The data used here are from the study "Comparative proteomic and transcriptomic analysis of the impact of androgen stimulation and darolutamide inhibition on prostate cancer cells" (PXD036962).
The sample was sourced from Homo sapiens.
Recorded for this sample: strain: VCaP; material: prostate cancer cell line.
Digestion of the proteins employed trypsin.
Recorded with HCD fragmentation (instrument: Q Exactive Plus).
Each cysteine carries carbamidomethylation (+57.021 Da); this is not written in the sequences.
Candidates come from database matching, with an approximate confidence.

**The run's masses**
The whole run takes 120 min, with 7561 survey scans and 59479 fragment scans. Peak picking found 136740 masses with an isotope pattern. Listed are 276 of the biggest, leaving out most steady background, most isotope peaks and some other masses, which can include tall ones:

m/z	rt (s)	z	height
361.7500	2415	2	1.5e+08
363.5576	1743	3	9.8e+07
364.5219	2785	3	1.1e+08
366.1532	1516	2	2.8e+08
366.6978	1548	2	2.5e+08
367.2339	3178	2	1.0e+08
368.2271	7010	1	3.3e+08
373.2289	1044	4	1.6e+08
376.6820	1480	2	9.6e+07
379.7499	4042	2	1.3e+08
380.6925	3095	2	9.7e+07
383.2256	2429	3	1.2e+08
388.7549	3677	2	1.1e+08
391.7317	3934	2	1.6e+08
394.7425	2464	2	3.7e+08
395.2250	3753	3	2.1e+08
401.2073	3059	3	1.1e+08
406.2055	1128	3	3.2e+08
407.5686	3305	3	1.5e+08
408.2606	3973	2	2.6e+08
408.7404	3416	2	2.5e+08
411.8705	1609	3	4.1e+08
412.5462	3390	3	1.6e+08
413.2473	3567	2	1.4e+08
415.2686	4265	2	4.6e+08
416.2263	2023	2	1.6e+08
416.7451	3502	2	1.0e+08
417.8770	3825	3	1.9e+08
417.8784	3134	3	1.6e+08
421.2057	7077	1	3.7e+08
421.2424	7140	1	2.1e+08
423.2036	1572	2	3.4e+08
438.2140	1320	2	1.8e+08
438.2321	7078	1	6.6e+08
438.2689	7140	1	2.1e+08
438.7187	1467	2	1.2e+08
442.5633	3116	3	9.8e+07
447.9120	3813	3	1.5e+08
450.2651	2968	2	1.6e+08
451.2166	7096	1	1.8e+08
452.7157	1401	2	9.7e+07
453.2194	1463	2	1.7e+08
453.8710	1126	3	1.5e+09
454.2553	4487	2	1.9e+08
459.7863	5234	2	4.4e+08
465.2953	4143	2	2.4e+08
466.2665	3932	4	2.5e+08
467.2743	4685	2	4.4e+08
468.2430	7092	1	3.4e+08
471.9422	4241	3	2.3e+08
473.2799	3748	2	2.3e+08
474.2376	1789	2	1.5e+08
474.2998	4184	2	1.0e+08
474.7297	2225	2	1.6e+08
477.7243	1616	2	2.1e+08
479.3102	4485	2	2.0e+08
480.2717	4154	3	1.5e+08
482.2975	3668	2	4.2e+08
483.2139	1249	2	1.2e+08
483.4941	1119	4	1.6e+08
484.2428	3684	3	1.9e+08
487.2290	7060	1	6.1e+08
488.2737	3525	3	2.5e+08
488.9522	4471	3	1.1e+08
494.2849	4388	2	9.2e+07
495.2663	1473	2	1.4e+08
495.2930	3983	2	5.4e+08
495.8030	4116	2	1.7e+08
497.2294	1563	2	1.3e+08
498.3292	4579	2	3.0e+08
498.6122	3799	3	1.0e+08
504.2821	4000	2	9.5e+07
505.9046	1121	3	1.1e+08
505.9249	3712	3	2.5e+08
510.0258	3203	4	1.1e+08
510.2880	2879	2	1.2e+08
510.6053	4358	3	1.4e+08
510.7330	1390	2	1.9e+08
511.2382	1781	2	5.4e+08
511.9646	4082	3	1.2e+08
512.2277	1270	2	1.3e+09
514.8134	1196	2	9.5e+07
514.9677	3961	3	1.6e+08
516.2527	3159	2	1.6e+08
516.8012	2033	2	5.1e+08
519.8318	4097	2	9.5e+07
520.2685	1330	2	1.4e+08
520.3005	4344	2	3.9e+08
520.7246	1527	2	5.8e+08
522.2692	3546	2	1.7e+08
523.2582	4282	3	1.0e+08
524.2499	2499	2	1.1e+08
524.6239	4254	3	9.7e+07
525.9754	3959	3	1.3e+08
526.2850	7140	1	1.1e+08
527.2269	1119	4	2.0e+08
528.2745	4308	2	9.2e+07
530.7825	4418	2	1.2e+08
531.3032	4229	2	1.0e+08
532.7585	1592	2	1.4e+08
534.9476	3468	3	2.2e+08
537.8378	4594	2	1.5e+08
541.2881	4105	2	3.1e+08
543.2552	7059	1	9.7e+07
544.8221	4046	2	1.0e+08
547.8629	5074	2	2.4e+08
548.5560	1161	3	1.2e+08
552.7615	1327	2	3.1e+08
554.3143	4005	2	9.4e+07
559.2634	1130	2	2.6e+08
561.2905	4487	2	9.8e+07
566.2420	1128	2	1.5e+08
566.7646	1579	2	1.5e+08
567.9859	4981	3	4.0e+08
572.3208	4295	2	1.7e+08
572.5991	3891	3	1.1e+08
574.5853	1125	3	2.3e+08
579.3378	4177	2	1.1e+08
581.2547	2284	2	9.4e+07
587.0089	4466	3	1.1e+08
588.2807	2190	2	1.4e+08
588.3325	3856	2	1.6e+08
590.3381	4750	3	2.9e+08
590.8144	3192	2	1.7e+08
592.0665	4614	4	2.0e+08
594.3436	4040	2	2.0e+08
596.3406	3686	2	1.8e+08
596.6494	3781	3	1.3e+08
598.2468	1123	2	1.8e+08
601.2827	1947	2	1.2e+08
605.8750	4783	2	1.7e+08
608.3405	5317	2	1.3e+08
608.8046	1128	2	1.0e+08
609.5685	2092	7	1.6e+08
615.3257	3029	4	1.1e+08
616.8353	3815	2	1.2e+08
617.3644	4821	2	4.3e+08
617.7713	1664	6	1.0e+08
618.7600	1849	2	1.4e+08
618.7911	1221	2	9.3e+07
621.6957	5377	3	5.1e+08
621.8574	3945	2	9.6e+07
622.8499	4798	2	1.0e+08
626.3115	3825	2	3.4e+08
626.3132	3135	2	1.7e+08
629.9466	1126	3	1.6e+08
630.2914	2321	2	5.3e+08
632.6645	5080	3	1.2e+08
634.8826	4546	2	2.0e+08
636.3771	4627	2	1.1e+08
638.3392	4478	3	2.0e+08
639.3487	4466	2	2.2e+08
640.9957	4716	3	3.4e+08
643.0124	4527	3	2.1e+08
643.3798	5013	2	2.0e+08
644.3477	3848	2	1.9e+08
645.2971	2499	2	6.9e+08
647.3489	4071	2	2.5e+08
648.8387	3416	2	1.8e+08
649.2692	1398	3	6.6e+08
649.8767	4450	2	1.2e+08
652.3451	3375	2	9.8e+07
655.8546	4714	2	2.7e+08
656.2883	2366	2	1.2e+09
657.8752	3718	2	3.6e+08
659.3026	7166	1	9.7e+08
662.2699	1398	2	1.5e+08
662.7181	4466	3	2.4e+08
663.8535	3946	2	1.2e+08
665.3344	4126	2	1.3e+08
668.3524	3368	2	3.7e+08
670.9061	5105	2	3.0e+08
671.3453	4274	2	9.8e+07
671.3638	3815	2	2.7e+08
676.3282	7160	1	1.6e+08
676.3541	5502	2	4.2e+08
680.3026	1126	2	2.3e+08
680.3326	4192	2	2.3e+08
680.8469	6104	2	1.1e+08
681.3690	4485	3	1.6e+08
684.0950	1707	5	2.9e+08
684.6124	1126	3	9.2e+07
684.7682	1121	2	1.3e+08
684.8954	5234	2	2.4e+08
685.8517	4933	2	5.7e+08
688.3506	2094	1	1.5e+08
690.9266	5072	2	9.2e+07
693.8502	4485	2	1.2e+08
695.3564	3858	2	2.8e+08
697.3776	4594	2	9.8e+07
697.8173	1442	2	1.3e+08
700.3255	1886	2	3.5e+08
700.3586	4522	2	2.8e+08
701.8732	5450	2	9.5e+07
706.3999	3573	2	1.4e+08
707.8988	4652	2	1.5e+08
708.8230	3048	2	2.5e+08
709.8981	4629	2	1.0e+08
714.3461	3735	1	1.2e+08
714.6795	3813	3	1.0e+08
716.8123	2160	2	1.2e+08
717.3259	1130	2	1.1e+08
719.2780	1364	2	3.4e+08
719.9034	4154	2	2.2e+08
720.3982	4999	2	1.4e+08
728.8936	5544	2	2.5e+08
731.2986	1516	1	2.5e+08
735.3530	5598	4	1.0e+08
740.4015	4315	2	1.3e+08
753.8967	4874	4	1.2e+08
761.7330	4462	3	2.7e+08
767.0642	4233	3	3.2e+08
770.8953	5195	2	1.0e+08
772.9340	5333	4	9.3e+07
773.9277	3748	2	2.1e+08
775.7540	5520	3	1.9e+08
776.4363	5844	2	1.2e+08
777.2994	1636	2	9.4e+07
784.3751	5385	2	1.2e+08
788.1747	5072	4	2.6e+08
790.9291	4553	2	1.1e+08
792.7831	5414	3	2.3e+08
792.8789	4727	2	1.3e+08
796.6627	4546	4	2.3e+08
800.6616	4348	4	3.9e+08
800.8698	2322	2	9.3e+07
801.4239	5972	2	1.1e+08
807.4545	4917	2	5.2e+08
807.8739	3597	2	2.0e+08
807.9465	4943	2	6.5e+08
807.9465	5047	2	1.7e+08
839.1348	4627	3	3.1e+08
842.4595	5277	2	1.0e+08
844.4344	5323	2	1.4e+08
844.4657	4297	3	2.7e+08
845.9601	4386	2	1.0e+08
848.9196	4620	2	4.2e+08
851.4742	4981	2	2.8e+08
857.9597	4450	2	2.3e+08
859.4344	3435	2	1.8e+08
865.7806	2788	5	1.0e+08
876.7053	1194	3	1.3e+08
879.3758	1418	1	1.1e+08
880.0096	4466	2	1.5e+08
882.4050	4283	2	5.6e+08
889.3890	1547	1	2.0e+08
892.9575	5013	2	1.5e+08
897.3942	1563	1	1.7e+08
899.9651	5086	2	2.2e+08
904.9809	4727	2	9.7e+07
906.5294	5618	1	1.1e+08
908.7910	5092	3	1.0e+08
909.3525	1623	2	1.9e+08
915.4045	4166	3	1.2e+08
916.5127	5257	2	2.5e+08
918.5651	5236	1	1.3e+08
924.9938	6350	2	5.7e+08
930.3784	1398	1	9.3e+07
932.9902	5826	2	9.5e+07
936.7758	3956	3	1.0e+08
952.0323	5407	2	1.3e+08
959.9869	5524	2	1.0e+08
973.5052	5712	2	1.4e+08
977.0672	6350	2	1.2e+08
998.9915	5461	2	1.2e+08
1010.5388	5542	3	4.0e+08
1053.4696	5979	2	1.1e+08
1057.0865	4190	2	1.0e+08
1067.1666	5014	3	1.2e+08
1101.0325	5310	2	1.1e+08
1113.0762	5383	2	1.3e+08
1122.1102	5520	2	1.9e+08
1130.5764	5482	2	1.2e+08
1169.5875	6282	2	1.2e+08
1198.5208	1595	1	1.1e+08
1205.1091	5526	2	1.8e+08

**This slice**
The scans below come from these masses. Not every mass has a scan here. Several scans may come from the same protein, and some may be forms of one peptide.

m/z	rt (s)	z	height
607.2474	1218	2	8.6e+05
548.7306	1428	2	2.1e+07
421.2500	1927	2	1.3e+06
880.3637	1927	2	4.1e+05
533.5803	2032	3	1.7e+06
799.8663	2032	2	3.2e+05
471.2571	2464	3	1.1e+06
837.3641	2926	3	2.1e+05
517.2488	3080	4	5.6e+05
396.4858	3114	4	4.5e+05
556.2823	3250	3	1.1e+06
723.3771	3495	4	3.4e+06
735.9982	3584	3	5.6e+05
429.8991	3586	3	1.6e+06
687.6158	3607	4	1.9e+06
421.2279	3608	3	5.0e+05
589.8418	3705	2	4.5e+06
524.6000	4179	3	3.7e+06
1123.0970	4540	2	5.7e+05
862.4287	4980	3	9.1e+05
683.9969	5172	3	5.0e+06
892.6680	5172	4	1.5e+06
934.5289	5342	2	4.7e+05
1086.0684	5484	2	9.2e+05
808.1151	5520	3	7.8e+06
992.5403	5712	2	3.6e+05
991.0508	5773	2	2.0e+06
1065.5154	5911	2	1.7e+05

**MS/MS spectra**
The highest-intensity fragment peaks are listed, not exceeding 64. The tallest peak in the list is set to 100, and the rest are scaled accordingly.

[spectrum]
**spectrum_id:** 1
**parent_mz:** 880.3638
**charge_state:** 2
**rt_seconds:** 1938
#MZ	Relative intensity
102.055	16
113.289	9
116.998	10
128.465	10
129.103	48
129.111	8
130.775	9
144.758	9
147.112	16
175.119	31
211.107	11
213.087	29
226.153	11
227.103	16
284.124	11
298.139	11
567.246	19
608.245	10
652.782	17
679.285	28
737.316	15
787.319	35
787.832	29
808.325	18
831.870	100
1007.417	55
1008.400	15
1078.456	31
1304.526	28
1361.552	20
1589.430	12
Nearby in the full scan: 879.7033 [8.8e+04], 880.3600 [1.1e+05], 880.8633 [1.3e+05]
Match: ADPDGPEAQAEACSGER (99%)
Source protein: H/ACA ribonucleoprotein complex subunit 2 (NHP2, Q9NX24)
Marked peaks: 102.055: E immonium, 175.119: y1, 284.124: b3, 298.139: int PEA, 608.245: y5, 652.782: y12++, 679.285: y6, 787.319: y15++, 808.325: y7, 1007.417: y9, 1078.456: y10, 1361.552: y13

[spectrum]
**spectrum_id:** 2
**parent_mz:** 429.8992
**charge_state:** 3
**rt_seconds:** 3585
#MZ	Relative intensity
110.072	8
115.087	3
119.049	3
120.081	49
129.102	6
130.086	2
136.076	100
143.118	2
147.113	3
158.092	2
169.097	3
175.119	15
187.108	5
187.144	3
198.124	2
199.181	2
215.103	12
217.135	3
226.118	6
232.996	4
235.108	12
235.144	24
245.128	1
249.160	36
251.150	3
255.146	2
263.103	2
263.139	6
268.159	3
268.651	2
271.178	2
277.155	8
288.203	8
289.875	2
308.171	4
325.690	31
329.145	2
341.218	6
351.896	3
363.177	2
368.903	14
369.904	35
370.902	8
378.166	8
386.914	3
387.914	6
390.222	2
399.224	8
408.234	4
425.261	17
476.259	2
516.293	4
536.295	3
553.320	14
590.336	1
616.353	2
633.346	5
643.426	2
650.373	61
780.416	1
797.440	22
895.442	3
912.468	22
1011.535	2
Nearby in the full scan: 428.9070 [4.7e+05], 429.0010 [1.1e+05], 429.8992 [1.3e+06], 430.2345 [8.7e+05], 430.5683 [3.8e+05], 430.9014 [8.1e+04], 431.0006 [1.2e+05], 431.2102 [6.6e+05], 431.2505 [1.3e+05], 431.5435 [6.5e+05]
Match: LYVDFPQHLR (99%)
Source protein: Signal transducer and activator of transcription 6 (STAT6, P42226)
Marked peaks: 110.072: H immonium, 120.081: F immonium, 136.076: Y immonium, 158.092: y1-NH3, 175.119: y1, 187.108: int VD-CO, 198.124: int PQ-CO, 215.103: int VD, 217.135: int FP-CO, 226.118: int PQ, 235.108: int DF-CO, 235.144: int YV-CO, 245.128: int FP, 249.160: a2, 251.150: int HL, 263.103: int DF, 263.139: int YV, 268.651: y4-NH3++, 271.178: y2-NH3, 277.155: b2, 288.203: y2, 325.690: y5++, 363.177: int PQH, 378.166: int YVD, 399.224: y6++, 408.234: y3-NH3, 425.261: y3, 476.259: int PQHL, 536.295: y4-NH3, 553.320: y4, 633.346: y5-NH3, 650.373: y5, 780.416: y6-NH3, 797.440: y6, 895.442: y7-NH3, 912.468: y7, 1011.535: y8

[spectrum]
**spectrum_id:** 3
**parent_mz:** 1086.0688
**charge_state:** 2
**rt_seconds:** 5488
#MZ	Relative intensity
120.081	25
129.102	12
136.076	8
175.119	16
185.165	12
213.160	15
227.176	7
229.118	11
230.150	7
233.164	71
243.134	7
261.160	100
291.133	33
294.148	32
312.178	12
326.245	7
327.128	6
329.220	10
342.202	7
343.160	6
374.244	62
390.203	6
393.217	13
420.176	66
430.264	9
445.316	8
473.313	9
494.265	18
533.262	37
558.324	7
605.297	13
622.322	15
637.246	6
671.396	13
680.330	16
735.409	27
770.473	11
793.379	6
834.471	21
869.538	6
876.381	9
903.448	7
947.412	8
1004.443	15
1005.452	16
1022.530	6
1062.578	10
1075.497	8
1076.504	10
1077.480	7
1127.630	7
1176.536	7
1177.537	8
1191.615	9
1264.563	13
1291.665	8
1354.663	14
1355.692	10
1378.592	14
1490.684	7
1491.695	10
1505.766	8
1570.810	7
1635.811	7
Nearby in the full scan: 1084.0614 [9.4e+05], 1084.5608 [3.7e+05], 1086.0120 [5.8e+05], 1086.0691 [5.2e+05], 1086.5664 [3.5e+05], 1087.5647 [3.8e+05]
Match: FILVENTYEEVVLQTVM(ox)K (99%)
Source protein: Protein Niban 2 (NIBAN2, Q96TA1)
Marked peaks: 120.081: F immonium, 129.102: y1-H2O, 136.076: Y immonium, 185.165: int LV-CO, 213.160: int LV, 227.176: int IL, 229.118: int VE, 230.150: y2-CH4SO, 233.164: a2, 261.160: b2, 294.148: y2, 326.245: int ILV, 329.220: y3-CH4SO, 342.202: int LVE, 343.160: int VEN, 374.244: b3, 393.217: y3, 430.264: y4-CH4SO, 445.316: a4, 473.313: b4, 494.265: y4, 558.324: y5-CH4SO, 605.297: y5-NH3, 622.322: y5, 735.409: y6, 770.473: y7-CH4SO, 834.471: y7, 1062.578: y9, 1127.630: y10-CH4SO

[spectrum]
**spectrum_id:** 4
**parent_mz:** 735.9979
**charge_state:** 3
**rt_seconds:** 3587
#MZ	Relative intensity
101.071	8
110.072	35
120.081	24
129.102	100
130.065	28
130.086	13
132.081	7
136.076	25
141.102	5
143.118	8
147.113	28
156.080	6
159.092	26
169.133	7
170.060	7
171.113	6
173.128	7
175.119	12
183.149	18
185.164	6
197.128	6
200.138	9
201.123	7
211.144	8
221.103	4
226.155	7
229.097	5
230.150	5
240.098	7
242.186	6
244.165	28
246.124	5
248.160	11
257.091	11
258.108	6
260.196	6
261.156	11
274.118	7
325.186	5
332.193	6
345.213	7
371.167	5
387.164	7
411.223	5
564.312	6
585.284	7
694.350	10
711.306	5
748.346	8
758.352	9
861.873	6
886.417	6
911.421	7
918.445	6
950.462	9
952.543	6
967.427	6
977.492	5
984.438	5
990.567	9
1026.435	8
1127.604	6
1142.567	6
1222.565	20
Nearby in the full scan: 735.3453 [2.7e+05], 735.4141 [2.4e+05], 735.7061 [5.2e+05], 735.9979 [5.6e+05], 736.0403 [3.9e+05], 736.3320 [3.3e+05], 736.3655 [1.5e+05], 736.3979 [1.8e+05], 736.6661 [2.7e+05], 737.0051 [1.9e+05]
Match: WSPLSEM(ox)HPVDYYSSYTK (99%)
Source protein: Arylsulfatase K (ARSK, Q6UWY0)
Marked peaks: 110.072: H immonium, 129.102: y1-H2O, 130.086: y1-NH3, 136.076: Y immonium, 147.113: y1, 159.092: W immonium, 230.150: y2-H2O, 246.124: a2, 248.160: y2, 274.118: b2, 371.167: b3, 411.223: y3, 585.284: y5, 748.346: y6, 861.873: y14++, 911.421: y7, 984.438: b8, 1026.435: y8, 1222.565: y10

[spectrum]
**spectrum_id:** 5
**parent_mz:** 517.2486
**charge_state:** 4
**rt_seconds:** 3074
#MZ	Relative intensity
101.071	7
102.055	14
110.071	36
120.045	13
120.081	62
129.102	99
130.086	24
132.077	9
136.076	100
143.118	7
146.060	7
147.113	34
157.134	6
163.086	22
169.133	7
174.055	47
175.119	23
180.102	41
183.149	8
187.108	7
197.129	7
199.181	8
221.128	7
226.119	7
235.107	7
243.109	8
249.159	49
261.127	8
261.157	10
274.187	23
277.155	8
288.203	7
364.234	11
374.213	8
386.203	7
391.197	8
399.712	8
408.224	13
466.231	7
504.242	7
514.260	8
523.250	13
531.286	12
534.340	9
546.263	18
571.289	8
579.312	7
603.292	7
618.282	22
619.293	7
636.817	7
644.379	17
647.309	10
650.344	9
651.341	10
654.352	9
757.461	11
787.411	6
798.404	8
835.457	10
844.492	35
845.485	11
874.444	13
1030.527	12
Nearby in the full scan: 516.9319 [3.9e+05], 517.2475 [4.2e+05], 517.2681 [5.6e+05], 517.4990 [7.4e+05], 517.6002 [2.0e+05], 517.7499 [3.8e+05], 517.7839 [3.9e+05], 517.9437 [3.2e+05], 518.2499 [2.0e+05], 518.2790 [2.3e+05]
Match: IM(ox)TFRPTM(ox)EEFKDFNK (90%)
Source protein: Lysine-specific demethylase 4B (KDM4B, O94953)
Marked peaks: 102.055: E immonium, 120.081: F immonium, 129.102: y1-H2O, 130.086: y1-NH3, 147.113: y1, 197.129: b2-CH4SO, 261.127: b2, 261.157: y2, 391.197: y3-NH3, 399.712: y6++, 408.224: y3, 523.250: y4, 651.341: y5, 798.404: y6

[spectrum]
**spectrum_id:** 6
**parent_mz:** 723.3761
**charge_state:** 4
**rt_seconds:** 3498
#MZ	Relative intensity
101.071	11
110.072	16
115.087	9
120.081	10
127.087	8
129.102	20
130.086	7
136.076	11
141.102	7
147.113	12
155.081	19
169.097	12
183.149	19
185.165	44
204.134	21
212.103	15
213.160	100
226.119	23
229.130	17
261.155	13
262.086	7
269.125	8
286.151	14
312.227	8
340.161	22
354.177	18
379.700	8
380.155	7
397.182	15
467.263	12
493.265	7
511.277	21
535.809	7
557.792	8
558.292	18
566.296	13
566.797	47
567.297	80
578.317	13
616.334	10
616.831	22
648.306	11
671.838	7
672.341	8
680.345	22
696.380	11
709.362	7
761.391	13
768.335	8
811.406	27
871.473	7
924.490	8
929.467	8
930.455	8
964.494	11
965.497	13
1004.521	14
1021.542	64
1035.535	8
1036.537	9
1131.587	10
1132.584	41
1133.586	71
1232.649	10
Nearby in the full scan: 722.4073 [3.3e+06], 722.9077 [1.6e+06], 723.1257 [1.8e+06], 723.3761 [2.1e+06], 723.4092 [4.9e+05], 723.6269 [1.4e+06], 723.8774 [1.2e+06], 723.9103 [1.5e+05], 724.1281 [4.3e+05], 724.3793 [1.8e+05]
Match: PQQLPHGLGGIGM(ox)GLGPGGQPIDANHLNK isolated at M+1 (90%)
Marked peaks: 101.071: Q immonium, 110.072: H immonium, 129.102: y1-H2O, 130.086: y1-NH3, 147.113: y1, 212.103: int GPG, 226.119: b2, 261.155: y2, 262.086: int GM(ox)G, 269.125: int GPGG, 340.161: int PGGQ, 354.177: b3, 379.700: b7++, 467.263: b4, 493.265: b10++, 511.277: y9++, 566.296: y10-H2O++, 566.797: y10-H2O++ isotope, 578.317: b12++, 648.306: int PIDANH, 671.838: b14-NH3++, 672.341: y13-NH3++, 680.345: b14++, 696.380: y6, 709.362: y14++, 811.406: y7, 871.473: b8, 924.490: y8, 1004.521: y9-NH3, 1021.542: y9, 1131.587: y10-H2O, 1132.584: y10-NH3, 1133.586: y10-NH3 isotope

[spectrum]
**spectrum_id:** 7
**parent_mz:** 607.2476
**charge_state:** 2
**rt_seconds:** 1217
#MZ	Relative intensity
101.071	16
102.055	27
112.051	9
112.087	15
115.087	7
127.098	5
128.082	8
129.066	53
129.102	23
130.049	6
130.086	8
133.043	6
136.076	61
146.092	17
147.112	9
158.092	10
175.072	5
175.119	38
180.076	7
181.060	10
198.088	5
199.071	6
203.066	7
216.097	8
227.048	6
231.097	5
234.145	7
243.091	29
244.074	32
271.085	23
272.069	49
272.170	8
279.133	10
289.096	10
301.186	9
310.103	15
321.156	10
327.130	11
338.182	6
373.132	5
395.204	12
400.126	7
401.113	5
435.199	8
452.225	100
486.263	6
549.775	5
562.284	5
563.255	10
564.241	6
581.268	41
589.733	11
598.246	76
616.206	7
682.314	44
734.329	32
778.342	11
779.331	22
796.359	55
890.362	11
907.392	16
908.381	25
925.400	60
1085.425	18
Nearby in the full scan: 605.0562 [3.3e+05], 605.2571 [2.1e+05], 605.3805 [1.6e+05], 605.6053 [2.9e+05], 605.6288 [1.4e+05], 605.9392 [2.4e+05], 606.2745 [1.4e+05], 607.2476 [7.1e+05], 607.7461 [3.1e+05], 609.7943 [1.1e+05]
Match: QCENTEGGYR (99%)
Source protein: Protein disulfide isomerase CRELD1 (CRELD1, Q96HD1)
Marked peaks: 101.071: a1, 102.055: E immonium, 112.087: R-NH3 immonium, 133.043: C(cam) immonium, 136.076: Y immonium, 158.092: y1-NH3, 175.119: y1, 198.088: int NT-H2O, 216.097: int NT, 231.097: int TE, 271.085: b2-H2O, 272.069: b2-NH3, 289.096: b2, 321.156: y2-NH3, 338.182: y2, 395.204: y3, 400.126: b3-H2O, 401.113: b3-NH3, 435.199: y4-NH3, 452.225: y4, 563.255: y5-H2O, 564.241: y5-NH3, 581.268: y5, 598.246: prec-H2O++, 616.206: b5-NH3, 682.314: y6, 778.342: y7-H2O, 779.331: y7-NH3, 796.359: y7, 907.392: y8-H2O, 908.381: y8-NH3, 925.400: y8, 1085.425: y9

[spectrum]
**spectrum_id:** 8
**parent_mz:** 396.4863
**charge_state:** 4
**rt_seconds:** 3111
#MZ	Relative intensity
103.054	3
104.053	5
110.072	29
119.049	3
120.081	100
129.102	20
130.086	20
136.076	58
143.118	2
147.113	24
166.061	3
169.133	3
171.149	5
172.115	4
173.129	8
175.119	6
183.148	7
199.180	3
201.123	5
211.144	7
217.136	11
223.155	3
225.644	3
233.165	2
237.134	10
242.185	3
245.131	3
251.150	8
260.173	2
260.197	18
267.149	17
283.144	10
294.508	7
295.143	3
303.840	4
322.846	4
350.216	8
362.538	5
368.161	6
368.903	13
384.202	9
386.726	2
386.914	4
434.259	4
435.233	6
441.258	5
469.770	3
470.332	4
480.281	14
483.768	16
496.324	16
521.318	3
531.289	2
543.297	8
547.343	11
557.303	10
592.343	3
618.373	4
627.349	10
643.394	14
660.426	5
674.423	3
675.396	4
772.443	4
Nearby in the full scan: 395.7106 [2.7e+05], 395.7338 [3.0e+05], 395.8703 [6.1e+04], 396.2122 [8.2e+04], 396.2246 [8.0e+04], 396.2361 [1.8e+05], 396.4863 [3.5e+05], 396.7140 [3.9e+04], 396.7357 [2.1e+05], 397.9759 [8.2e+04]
Match: PVRPPAPGHGFPLIK (99%)
Source protein: MICAL-like protein 1 (MICALL1, Q8N3F8)
Marked peaks: 110.072: H immonium, 120.081: F immonium, 129.102: y1-H2O, 130.086: y1-NH3, 147.113: y1, 169.133: a2, 183.148: int PL-CO, 211.144: int PL, 225.644: b4++, 242.185: y2-H2O, 260.197: y2, 303.840: b9+++, 322.846: b10+++, 386.726: b8++, 470.332: y4, 483.768: b10++, 557.303: b11++, 618.373: b6, 674.423: y6, 772.443: b8

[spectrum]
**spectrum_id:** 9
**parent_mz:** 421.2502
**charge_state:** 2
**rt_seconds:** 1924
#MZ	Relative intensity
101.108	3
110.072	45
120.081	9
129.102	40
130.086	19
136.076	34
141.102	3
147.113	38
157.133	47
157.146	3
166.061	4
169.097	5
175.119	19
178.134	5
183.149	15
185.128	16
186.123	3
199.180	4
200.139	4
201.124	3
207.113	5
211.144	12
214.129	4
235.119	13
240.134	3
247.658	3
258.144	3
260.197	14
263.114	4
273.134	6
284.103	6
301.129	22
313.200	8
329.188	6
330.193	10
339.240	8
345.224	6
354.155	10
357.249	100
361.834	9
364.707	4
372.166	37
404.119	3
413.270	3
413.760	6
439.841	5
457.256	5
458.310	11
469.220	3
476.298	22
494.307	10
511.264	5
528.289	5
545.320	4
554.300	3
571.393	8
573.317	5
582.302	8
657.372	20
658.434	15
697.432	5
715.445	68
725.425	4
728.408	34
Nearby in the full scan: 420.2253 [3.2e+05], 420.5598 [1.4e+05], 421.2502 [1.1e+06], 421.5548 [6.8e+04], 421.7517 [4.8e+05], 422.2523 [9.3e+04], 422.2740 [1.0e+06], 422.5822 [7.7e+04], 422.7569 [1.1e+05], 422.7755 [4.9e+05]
Match: LAYHPLK (99%)
Source protein: Protein Niban 2 (NIBAN2, Q96TA1)
Marked peaks: 101.108: K immonium, 110.072: H immonium, 129.102: y1-H2O, 130.086: y1-NH3, 136.076: Y immonium, 147.113: y1, 157.133: a2, 183.149: int PL-CO, 185.128: b2, 211.144: int PL, 235.119: int HP, 247.658: y4++, 260.197: y2, 273.134: int YH-CO, 301.129: int YH, 329.188: y5++, 339.240: y3-H2O, 357.249: y3, 364.707: y6++, 372.166: int AYH, 469.220: int AYHP, 476.298: y4-H2O, 494.307: y4, 511.264: int YHPL, 582.302: b5, 657.372: y5, 728.408: y6

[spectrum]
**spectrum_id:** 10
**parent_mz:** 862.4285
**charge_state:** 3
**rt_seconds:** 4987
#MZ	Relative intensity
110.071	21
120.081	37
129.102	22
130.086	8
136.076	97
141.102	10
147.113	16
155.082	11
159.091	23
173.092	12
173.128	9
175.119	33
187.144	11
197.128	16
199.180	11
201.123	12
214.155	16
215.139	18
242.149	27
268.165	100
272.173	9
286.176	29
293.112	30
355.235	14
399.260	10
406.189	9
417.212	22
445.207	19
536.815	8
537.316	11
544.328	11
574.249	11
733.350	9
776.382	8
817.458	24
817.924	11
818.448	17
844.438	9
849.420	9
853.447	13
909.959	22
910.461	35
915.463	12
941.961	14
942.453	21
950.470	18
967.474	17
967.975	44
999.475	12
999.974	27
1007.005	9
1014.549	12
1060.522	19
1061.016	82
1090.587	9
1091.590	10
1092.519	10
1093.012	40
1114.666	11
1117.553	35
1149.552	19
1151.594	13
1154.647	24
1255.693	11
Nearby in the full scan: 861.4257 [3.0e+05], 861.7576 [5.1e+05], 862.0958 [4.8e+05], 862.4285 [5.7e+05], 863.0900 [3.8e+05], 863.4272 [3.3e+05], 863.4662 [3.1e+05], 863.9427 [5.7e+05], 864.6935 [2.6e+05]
Match: ATILWDN(deam)AFSEM(ox)DRVPFVVAER isolated at M+2 (80%) / ATILWDNAFSEM(ox)DRVPFVVAER isolated at M+3 (10%)
A deamidated peptide is hard to tell from a heavier isotope of the unmodified one.
Source protein: Signal transducer and activator of transcription 6 (STAT6, P42226)
Marked peaks for the first candidate: 120.081: F immonium, 155.082: b2-H2O, 159.091: W immonium, 173.092: b2, 175.119: y1, 268.165: b3-H2O, 286.176: b3, 399.260: b4, 536.815: y9++, 537.316: y9++ isotope, 817.458: y7, 849.420: y14++, 942.453: y16++, 999.974: y17++, 1093.012: y18++, 1117.553: y19-CH4SO++, 1149.552: y19++

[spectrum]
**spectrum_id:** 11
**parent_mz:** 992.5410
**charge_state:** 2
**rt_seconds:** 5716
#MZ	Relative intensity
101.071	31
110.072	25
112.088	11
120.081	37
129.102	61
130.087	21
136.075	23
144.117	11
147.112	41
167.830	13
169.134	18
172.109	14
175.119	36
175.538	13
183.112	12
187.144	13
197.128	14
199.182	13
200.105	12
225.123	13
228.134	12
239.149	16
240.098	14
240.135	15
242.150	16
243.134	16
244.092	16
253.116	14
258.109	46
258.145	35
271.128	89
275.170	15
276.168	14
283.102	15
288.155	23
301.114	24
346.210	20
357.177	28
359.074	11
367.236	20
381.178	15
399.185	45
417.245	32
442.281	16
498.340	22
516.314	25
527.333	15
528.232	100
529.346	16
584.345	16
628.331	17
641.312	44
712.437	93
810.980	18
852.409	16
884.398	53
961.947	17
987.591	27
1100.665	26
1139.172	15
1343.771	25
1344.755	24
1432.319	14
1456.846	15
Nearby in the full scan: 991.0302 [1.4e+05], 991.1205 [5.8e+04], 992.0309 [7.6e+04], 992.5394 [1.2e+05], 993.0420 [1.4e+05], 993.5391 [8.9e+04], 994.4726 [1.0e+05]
Match: (fo)-ELQELNELFKPVVAAQK (90%)
Source protein: Zinc finger CCCH domain-containing protein 15 (ZC3H15, Q8WU90)
Marked peaks: 101.071: Q immonium, 120.081: F immonium, 129.102: y1-H2O, 130.087: y1-NH3, 147.112: y1, 169.134: int PV-CO, 197.128: int PV, 228.134: int LN, 240.098: int QE-H2O, 242.150: int LQ, 243.134: a2, 244.092: int NE, 253.116: b2-H2O, 258.109: int QE, 258.145: y2-NH3, 271.128: b2, 275.170: y2, 276.168: int FK, 346.210: y3, 357.177: int ELN, 367.236: int PVVA, 381.178: b3-H2O, 399.185: b3, 417.245: y4, 516.314: y5, 528.232: b4, 641.312: b5, 712.437: y7, 884.398: b7, 987.591: y9, 1100.665: y10, 1343.771: y12, 1456.846: y13

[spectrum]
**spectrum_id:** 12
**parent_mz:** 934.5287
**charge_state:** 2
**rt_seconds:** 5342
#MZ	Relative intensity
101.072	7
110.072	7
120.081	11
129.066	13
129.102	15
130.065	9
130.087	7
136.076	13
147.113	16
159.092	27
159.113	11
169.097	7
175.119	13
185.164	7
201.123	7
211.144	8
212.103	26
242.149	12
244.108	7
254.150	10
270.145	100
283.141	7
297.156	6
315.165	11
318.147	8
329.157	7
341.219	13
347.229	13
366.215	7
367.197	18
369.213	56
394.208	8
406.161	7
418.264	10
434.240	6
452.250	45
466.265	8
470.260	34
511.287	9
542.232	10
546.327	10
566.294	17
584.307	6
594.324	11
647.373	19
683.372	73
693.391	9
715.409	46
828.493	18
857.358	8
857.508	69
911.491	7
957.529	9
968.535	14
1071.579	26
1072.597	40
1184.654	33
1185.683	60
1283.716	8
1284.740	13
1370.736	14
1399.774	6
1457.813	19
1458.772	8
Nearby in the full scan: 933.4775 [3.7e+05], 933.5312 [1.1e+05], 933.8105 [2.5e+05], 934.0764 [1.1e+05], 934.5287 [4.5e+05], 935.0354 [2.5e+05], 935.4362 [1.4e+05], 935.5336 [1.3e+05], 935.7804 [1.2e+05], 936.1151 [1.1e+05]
Match: (fo)-LQVTNVLSQPLTQATVK (90%)
Source protein: Dolichyl-diphosphooligosaccharide--protein glycosyltransferase subunit 2 (RPN2, P04844)
Marked peaks: 101.072: Q immonium, 129.102: y1-H2O, 130.087: y1-NH3, 147.113: y1, 201.123: int VT, 211.144: int PL, 242.149: a2, 270.145: b2, 297.156: int VTN-H2O, 315.165: int VTN, 341.219: a3, 347.229: y3, 369.213: b3, 418.264: y4, 452.250: b4-H2O, 470.260: b4, 511.287: int PLTQA, 546.327: y5, 566.294: b5-H2O, 584.307: b5, 647.373: y6, 683.372: b6, 857.508: y8, 968.535: y9-NH3, 1072.597: y10, 1185.683: y11, 1284.740: y12

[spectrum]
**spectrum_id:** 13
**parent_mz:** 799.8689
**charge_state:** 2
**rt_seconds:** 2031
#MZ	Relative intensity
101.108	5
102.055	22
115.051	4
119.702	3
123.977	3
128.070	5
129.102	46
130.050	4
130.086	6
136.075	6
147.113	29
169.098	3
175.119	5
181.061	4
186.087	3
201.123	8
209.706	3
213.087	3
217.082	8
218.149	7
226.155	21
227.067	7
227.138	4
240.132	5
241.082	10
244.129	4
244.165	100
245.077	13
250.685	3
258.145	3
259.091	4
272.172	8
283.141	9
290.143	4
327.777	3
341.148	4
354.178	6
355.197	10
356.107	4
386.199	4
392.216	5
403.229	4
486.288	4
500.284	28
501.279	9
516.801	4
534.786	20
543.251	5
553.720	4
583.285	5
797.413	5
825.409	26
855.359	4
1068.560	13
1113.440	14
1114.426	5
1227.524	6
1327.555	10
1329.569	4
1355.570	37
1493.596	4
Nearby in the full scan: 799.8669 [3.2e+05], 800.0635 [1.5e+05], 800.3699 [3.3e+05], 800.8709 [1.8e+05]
Match: GGEGDDPAREELEPK (90%)
Source protein: Lysine-specific demethylase 5C (KDM5C, P41229)
Marked peaks: 101.108: K immonium, 102.055: E immonium, 115.051: b2, 129.102: y1-H2O, 130.086: y1-NH3, 147.113: y1, 169.098: int PA, 213.087: int DP, 226.155: y2-H2O, 227.138: y2-NH3, 241.082: int EE-H2O, 244.165: y2, 259.091: int EE, 355.197: y3-H2O, 486.288: y4, 534.786: y9++, 583.285: y10-H2O++, 855.359: b9, 1068.560: y9, 1113.440: b11, 1355.570: b13

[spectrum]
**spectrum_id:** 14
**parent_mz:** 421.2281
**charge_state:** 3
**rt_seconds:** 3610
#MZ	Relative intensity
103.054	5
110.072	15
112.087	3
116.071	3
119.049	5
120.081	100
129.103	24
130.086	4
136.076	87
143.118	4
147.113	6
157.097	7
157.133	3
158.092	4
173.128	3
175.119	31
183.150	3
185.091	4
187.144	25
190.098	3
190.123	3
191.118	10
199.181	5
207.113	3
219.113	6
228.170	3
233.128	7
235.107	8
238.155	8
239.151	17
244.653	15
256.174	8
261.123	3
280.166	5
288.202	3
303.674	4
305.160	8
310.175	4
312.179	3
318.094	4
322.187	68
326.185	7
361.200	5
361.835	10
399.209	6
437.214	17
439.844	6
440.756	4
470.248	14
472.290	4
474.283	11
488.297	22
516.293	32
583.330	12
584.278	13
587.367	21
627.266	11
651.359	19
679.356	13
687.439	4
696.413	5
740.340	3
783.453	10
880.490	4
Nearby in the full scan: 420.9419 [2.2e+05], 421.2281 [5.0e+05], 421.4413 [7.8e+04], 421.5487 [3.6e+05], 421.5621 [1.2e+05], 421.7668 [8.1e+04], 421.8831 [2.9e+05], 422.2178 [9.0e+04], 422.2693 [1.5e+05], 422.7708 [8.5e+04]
Match: FAYPSLLASHR (99%)
Source protein: Zinc finger protein 689 (ZNF689, Q96CS4)
Marked peaks: 110.072: H immonium, 112.087: R-NH3 immonium, 120.081: F immonium, 136.076: Y immonium, 157.097: int PS-CO, 158.092: y1-NH3, 175.119: y1, 185.091: int PS, 191.118: a2, 207.113: int AY-CO, 219.113: b2, 233.128: int YP-CO, 235.107: int AY, 261.123: int YP, 312.179: y2, 399.209: y3, 440.756: y8++, 470.248: y4, 583.330: y5, 679.356: b6, 696.413: y6, 783.453: y7, 880.490: y8

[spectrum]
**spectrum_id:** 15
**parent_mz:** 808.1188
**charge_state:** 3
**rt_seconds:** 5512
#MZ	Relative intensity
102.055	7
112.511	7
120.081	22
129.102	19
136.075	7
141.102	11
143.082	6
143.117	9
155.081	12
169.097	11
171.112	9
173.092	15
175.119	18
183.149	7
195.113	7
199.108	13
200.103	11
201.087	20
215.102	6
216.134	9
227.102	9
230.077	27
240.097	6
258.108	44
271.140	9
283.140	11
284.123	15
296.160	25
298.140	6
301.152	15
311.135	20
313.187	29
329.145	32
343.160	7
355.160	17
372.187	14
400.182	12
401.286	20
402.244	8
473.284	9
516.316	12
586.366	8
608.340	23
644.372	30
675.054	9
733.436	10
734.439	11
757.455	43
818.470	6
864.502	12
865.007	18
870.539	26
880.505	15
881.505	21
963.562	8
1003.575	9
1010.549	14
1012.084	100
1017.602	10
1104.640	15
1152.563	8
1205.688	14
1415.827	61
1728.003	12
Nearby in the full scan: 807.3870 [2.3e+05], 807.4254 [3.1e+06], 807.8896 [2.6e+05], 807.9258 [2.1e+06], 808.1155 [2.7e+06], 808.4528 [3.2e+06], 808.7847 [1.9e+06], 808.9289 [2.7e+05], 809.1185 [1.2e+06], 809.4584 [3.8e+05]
Match: AEGAAPPTPSKPLTSFLIQDILR (99%)
Source protein: Homeobox protein Nkx-3.1 (NKX3-1, Q99801)
Marked peaks: 102.055: E immonium, 120.081: F immonium, 141.102: int AP-CO, 143.082: int AA, 169.097: int AP, 171.112: int PT-CO, 173.092: a2, 175.119: y1, 195.113: int PP, 199.108: int PT, 200.103: int GAA, 201.087: b2, 216.134: int SK, 240.097: b3-H2O, 258.108: b3, 296.160: int PPT, 301.152: a4, 311.135: b4-H2O, 313.187: int PSK, 329.145: b4, 372.187: a5, 400.182: b5, 401.286: y3, 516.316: y4, 608.340: int PPTPSK, 644.372: y5, 757.455: y6, 864.502: y15++, 865.007: y15++ isotope, 870.539: y7, 963.562: y17++, 1003.575: y18-NH3++, 1012.084: y18++, 1017.602: y8, 1104.640: y9, 1205.688: y10, 1415.827: y12, 1728.003: y15

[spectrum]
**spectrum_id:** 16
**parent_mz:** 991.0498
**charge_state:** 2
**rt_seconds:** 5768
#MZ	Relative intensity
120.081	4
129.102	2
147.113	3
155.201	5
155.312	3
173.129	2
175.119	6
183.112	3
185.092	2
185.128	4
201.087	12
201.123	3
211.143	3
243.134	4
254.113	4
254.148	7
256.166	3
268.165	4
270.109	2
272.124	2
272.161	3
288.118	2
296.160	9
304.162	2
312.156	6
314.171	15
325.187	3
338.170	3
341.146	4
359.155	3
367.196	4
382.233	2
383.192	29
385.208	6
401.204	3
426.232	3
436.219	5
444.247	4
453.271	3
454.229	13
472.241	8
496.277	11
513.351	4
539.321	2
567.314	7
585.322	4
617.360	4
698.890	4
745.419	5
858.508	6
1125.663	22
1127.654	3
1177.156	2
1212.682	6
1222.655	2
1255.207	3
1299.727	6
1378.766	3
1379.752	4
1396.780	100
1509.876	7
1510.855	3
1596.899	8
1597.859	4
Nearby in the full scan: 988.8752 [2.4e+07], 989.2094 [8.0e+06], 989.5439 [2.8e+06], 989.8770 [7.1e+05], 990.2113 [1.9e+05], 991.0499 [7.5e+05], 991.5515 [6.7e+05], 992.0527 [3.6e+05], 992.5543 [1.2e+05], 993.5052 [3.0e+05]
Match: EALASLPSSPGLLQSLLER (99%)
Source protein: Lysine-specific demethylase 5C (KDM5C, P41229)
Marked peaks: 173.129: int SL-CO, 175.119: y1, 183.112: int SL-H2O, 185.092: int PS, 185.128: int AL, 201.087: b2, 201.123: int SL, 211.143: int LP, 243.134: int LE, 254.113: int PSS-H2O, 254.148: int LAS-H2O, 256.166: int ALA, 268.165: int PGL, 272.124: int PSS, 272.161: int LAS, 296.160: b3-H2O, 304.162: y2, 314.171: b3, 367.196: b4-H2O, 385.208: b4, 444.247: a5, 454.229: b5-H2O, 472.241: b5, 567.314: b6-H2O, 585.322: b6, 617.360: y5, 698.890: y13++, 745.419: y6, 858.508: y7, 1125.663: y10, 1212.682: y11, 1299.727: y12, 1378.766: y13-H2O, 1379.752: y13-NH3, 1396.780: y13, 1509.876: y14, 1596.899: y15

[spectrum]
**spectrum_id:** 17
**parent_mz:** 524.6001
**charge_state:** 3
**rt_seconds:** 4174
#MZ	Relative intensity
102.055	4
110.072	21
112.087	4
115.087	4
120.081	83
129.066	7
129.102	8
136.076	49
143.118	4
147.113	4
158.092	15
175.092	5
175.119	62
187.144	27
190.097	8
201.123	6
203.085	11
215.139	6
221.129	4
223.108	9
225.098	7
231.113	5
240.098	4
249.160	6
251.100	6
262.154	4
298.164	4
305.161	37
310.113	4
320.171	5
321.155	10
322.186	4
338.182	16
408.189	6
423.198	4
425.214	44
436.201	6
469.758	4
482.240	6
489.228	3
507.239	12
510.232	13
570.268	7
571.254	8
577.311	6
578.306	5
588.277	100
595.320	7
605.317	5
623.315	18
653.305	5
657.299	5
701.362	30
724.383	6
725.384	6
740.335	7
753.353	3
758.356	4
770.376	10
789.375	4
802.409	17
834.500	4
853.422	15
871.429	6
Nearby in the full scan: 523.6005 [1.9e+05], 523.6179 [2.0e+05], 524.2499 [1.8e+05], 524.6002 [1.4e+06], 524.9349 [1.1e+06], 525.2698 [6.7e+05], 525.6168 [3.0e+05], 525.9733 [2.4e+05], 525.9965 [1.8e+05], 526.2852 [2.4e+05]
Match: LSHN(deam)GIFTLYSYR (95%)
Source protein: Presequence protease, mitochondrial (PITRM1, Q5JRX3)
Marked peaks: 110.072: H immonium, 112.087: R-NH3 immonium, 120.081: F immonium, 136.076: Y immonium, 158.092: y1-NH3, 175.119: y1, 187.144: int TL-CO, 201.123: b2, 215.139: int TL, 223.108: int YS-CO, 225.098: int SH, 251.100: int YS, 310.113: int HN(deam)G, 320.171: b3-H2O, 321.155: y2-NH3, 338.182: b3, 408.189: y3-NH3, 423.198: int HN(deam)GI, 425.214: y3, 510.232: b5, 570.268: y4-H2O, 571.254: y4-NH3, 588.277: y4, 595.320: a6, 623.315: b6, 701.362: y5, 753.353: b7-NH3, 770.376: b7, 802.409: y6, 853.422: b8-H2O, 871.429: b8

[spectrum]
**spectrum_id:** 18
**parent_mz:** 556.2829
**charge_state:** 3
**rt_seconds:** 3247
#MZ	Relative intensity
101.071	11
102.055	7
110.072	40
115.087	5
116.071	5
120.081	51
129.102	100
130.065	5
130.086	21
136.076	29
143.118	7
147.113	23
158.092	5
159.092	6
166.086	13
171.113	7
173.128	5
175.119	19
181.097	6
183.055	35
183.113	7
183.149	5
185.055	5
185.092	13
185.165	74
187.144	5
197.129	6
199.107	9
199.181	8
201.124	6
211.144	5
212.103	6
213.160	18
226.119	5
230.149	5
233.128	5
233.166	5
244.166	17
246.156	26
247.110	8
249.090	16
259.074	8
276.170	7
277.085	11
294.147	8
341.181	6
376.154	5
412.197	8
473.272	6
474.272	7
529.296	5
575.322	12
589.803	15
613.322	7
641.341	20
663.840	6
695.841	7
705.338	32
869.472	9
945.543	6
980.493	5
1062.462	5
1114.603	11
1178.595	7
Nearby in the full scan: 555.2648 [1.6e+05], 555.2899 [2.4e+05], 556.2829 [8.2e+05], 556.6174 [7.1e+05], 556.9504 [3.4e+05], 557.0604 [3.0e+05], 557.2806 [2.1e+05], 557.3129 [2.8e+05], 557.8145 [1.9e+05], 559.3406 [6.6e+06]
Match: LVM(ox)EPTFKPWQM(ox)K (99%)
Source protein: Presequence protease, mitochondrial (PITRM1, Q5JRX3)
Marked peaks: 101.071: Q immonium, 102.055: E immonium, 120.081: F immonium, 129.102: y1-H2O, 130.086: y1-NH3, 147.113: y1, 159.092: W immonium, 185.165: a2, 213.160: b2, 230.149: y2-CH4SO, 294.147: y2, 376.154: int VM(ox)E, 412.197: int PWQ, 474.272: int PTFK, 589.803: y9++, 641.341: y5-CH4SO, 705.338: y5, 980.493: y7, 1114.603: y9-CH4SO, 1178.595: y9

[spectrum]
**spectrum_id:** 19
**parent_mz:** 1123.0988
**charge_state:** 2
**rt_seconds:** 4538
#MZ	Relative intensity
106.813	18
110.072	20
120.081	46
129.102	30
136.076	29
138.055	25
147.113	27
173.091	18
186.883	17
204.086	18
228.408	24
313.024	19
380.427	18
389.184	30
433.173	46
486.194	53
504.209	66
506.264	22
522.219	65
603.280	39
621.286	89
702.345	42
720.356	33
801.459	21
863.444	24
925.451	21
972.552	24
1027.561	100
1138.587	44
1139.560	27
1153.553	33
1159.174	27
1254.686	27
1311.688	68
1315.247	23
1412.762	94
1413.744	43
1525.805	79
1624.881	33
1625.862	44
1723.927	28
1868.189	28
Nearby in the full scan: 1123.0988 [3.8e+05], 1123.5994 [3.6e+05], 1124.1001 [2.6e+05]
Match: DSFTAVVITGVQPEHIQYLK (90%)
Source protein: Structural maintenance of chromosomes flexible hinge domain-containing protein 1 (SMCHD1, A6NHR9)
Marked peaks: 110.072: H immonium, 120.081: F immonium, 129.102: y1-H2O, 136.076: Y immonium, 147.113: y1, 173.091: int TA, 433.173: b4-H2O, 504.209: b5-H2O, 522.219: b5, 603.280: b6-H2O, 621.286: b6, 702.345: b7-H2O, 720.356: b7, 801.459: y6, 1027.561: y8, 1138.587: y9-NH3, 1254.686: y10, 1311.688: y11, 1412.762: y12, 1624.881: y14

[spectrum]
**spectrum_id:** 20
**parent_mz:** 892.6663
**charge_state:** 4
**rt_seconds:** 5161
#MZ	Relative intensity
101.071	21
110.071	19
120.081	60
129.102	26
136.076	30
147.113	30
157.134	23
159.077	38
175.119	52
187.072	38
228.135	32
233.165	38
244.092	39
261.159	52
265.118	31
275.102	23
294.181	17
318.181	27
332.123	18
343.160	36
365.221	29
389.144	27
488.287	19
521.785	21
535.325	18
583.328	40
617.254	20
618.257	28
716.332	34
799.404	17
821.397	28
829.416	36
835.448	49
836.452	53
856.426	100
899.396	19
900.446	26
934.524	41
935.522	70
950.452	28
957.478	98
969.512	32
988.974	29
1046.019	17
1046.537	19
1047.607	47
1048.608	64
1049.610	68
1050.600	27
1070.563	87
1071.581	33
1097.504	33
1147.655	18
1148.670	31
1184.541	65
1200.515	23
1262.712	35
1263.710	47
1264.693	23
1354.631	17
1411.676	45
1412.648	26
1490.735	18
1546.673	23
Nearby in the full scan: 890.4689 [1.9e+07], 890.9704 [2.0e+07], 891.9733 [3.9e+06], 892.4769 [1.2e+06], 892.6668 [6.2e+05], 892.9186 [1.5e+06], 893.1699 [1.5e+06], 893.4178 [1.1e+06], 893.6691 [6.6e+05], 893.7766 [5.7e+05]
Match: TYSHLNIAGLVGSIDNDFCGTDM(ox)TIGTDSALHR (90%)
Source protein: ATP-dependent 6-phosphofructokinase, liver type (PFKL, P17858)
Marked peaks: 110.071: H immonium, 120.081: F immonium, 136.076: Y immonium, 175.119: y1, 265.118: b2, 343.160: int IDN, 583.328: y5, 716.332: b6, 799.404: y7, 829.416: b7, 856.426: y8, 899.396: y16++, 900.446: b8, 950.452: b18-H2O++, 957.478: b9, 969.512: y9, 1070.563: b10

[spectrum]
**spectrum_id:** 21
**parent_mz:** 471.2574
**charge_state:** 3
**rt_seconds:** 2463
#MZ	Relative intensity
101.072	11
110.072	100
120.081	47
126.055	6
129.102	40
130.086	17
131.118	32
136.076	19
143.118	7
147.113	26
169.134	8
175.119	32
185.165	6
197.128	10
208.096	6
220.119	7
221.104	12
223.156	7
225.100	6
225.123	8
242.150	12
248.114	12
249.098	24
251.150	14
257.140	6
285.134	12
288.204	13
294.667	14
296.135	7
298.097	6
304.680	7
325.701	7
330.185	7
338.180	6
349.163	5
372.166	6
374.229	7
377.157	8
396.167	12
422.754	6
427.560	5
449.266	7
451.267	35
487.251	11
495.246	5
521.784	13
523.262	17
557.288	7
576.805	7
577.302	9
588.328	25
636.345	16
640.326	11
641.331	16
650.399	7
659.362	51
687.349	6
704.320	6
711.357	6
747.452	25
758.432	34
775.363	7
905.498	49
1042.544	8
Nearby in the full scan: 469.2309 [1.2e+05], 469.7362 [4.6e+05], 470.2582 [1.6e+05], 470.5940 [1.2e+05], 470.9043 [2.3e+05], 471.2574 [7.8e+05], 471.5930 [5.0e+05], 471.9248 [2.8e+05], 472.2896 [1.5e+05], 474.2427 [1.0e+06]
Match: LQQHFVAHYLR (99%)
Source protein: Unconventional myosin-XIX (MYO19, Q96H55)
Marked peaks: 101.072: Q immonium, 110.072: H immonium, 120.081: F immonium, 136.076: Y immonium, 175.119: y1, 225.123: b2-NH3, 242.150: b2, 257.140: int HF-CO, 285.134: int HF, 288.204: y2, 294.667: y4++, 330.185: y5++, 372.166: int AHY, 451.267: y3, 521.784: y8++, 577.302: y9-NH3++, 588.328: y4, 641.331: y10-NH3++, 659.362: y5, 758.432: y6, 905.498: y7

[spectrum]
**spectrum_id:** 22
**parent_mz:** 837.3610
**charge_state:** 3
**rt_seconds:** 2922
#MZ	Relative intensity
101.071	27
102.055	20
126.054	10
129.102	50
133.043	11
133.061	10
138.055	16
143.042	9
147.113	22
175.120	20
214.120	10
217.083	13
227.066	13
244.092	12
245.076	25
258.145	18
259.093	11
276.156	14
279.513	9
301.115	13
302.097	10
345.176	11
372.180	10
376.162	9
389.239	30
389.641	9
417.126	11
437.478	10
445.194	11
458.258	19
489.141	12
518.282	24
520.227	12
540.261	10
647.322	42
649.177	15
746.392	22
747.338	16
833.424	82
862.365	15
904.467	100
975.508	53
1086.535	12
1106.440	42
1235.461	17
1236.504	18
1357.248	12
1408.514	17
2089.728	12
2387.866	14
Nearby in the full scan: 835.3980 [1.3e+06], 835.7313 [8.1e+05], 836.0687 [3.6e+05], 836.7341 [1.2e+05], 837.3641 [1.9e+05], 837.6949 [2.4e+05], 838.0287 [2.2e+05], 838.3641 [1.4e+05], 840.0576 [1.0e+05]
Match: KTDICEDEDEGDQAASVEELEK (99%)
Source protein: Bromodomain adjacent to zinc finger domain protein 2B (BAZ2B, Q9UIF8)
Marked peaks: 101.071: Q immonium, 102.055: E immonium, 129.102: y1-H2O, 133.043: C(cam) immonium, 147.113: y1, 217.083: int TD, 227.066: int ED-H2O, 244.092: int DQ, 245.076: int ED, 258.145: y2-H2O, 259.093: int EE, 276.156: y2, 301.115: int GDQ, 302.097: int DEG, 345.176: b3, 389.239: y3, 417.126: int DEGD, 445.194: int SVEE, 458.258: b4, 518.282: y4, 647.322: y5, 746.392: y6, 747.338: b6, 833.424: y7, 862.365: b7, 904.467: y8, 975.508: y9, 1086.535: y10-NH3, 1106.440: b9, 1235.461: b10

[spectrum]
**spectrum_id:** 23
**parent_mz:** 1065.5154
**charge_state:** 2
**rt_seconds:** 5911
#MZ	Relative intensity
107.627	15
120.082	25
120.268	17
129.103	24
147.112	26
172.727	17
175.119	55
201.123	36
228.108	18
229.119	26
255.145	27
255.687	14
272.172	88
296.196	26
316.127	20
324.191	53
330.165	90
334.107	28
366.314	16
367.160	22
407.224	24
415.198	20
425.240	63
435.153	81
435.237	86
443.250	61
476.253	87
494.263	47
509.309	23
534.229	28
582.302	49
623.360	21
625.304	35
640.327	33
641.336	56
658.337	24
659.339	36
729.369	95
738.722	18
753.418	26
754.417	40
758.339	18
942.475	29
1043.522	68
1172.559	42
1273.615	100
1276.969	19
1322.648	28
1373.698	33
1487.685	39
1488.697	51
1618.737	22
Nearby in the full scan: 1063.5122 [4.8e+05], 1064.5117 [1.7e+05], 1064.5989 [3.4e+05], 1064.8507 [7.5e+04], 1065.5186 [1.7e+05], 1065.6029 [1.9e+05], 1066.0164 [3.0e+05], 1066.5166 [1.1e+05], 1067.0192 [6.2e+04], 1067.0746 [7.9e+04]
Match: (pyro)-QLVTSMDVTETNVFFYPR (99%)
Source protein: Protein transport protein Sec24C (SEC24C, P53992)
Marked peaks: 120.082: F immonium, 175.119: y1, 201.123: int VT, 255.145: y2-NH3, 272.172: y2, 296.196: a3, 324.191: b3, 330.165: int VTE, 334.107: int SMD, 407.224: b4-H2O, 425.240: b4, 435.153: int TSMD, 435.237: y3, 494.263: b5-H2O, 582.302: y4, 625.304: b6-H2O, 729.369: y5, 758.339: b7, 942.475: y7, 1043.522: y8, 1172.559: y9, 1273.615: y10, 1618.737: y13

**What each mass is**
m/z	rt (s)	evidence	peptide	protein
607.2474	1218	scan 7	QCENTEGGYR	CRELD1
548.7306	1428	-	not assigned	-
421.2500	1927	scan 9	LAYHPLK	NIBAN2
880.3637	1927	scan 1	ADPDGPEAQAEACSGER	NHP2
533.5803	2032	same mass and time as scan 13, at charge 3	GGEGDDPAREELEPK	KDM5C
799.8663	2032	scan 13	GGEGDDPAREELEPK	KDM5C
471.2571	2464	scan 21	LQQHFVAHYLR	MYO19
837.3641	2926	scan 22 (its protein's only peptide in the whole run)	KTDICEDEDEGDQAASVEELEK	BAZ2B (rests on one peptide)
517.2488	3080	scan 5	IM(ox)TFRPTM(ox)EEFKDFNK	KDM4B
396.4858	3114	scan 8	PVRPPAPGHGFPLIK	MICALL1
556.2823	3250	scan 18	LVM(ox)EPTFKPWQM(ox)K	PITRM1
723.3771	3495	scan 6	PQQLPHGLGGIGM(ox)GLGPGGQPIDANHLNK isolated at M+1	-
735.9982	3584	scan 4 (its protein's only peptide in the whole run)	WSPLSEM(ox)HPVDYYSSYTK	ARSK (rests on one peptide)
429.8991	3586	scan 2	LYVDFPQHLR	STAT6
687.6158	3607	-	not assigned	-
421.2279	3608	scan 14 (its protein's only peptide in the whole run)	FAYPSLLASHR	ZNF689 (rests on one peptide)
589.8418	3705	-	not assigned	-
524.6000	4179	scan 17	LSHN(deam)GIFTLYSYR	PITRM1
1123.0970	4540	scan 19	DSFTAVVITGVQPEHIQYLK	SMCHD1
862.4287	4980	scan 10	ATILWDN(deam)AFSEM(ox)DRVPFVVAER isolated at M+2 (uncertain)	STAT6
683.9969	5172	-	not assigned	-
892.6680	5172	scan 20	TYSHLNIAGLVGSIDNDFCGTDM(ox)TIGTDSALHR	PFKL
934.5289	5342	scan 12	(fo)-LQVTNVLSQPLTQATVK	RPN2
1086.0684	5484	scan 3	FILVENTYEEVVLQTVM(ox)K	NIBAN2
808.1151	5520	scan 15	AEGAAPPTPSKPLTSFLIQDILR	NKX3-1
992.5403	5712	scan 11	(fo)-ELQELNELFKPVVAAQK	ZC3H15
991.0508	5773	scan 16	EALASLPSSPGLLQSLLER	KDM5C
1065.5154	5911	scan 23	(pyro)-QLVTSMDVTETNVFFYPR	SEC24C

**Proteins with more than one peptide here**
- Scans 2 and 10: 2 peptides of Signal transducer and activator of transcription 6 (STAT6, P42226). These scans cover residues 18-27 and 424-445 of its 847 residues.
- Scans 3 and 9: 2 peptides of Protein Niban 2 (NIBAN2, Q96TA1). These scans cover residues 395-401 and 530-547 of its 746 residues.
- Scans 13 and 16: 2 peptides of Lysine-specific demethylase 5C (KDM5C, P41229). These scans cover residues 889-907 and 1466-1480 of its 1560 residues.
- Scans 17 and 18: 2 peptides of Presequence protease, mitochondrial (PITRM1, Q5JRX3). These scans cover residues 842-854 and 912-924 of its 1037 residues.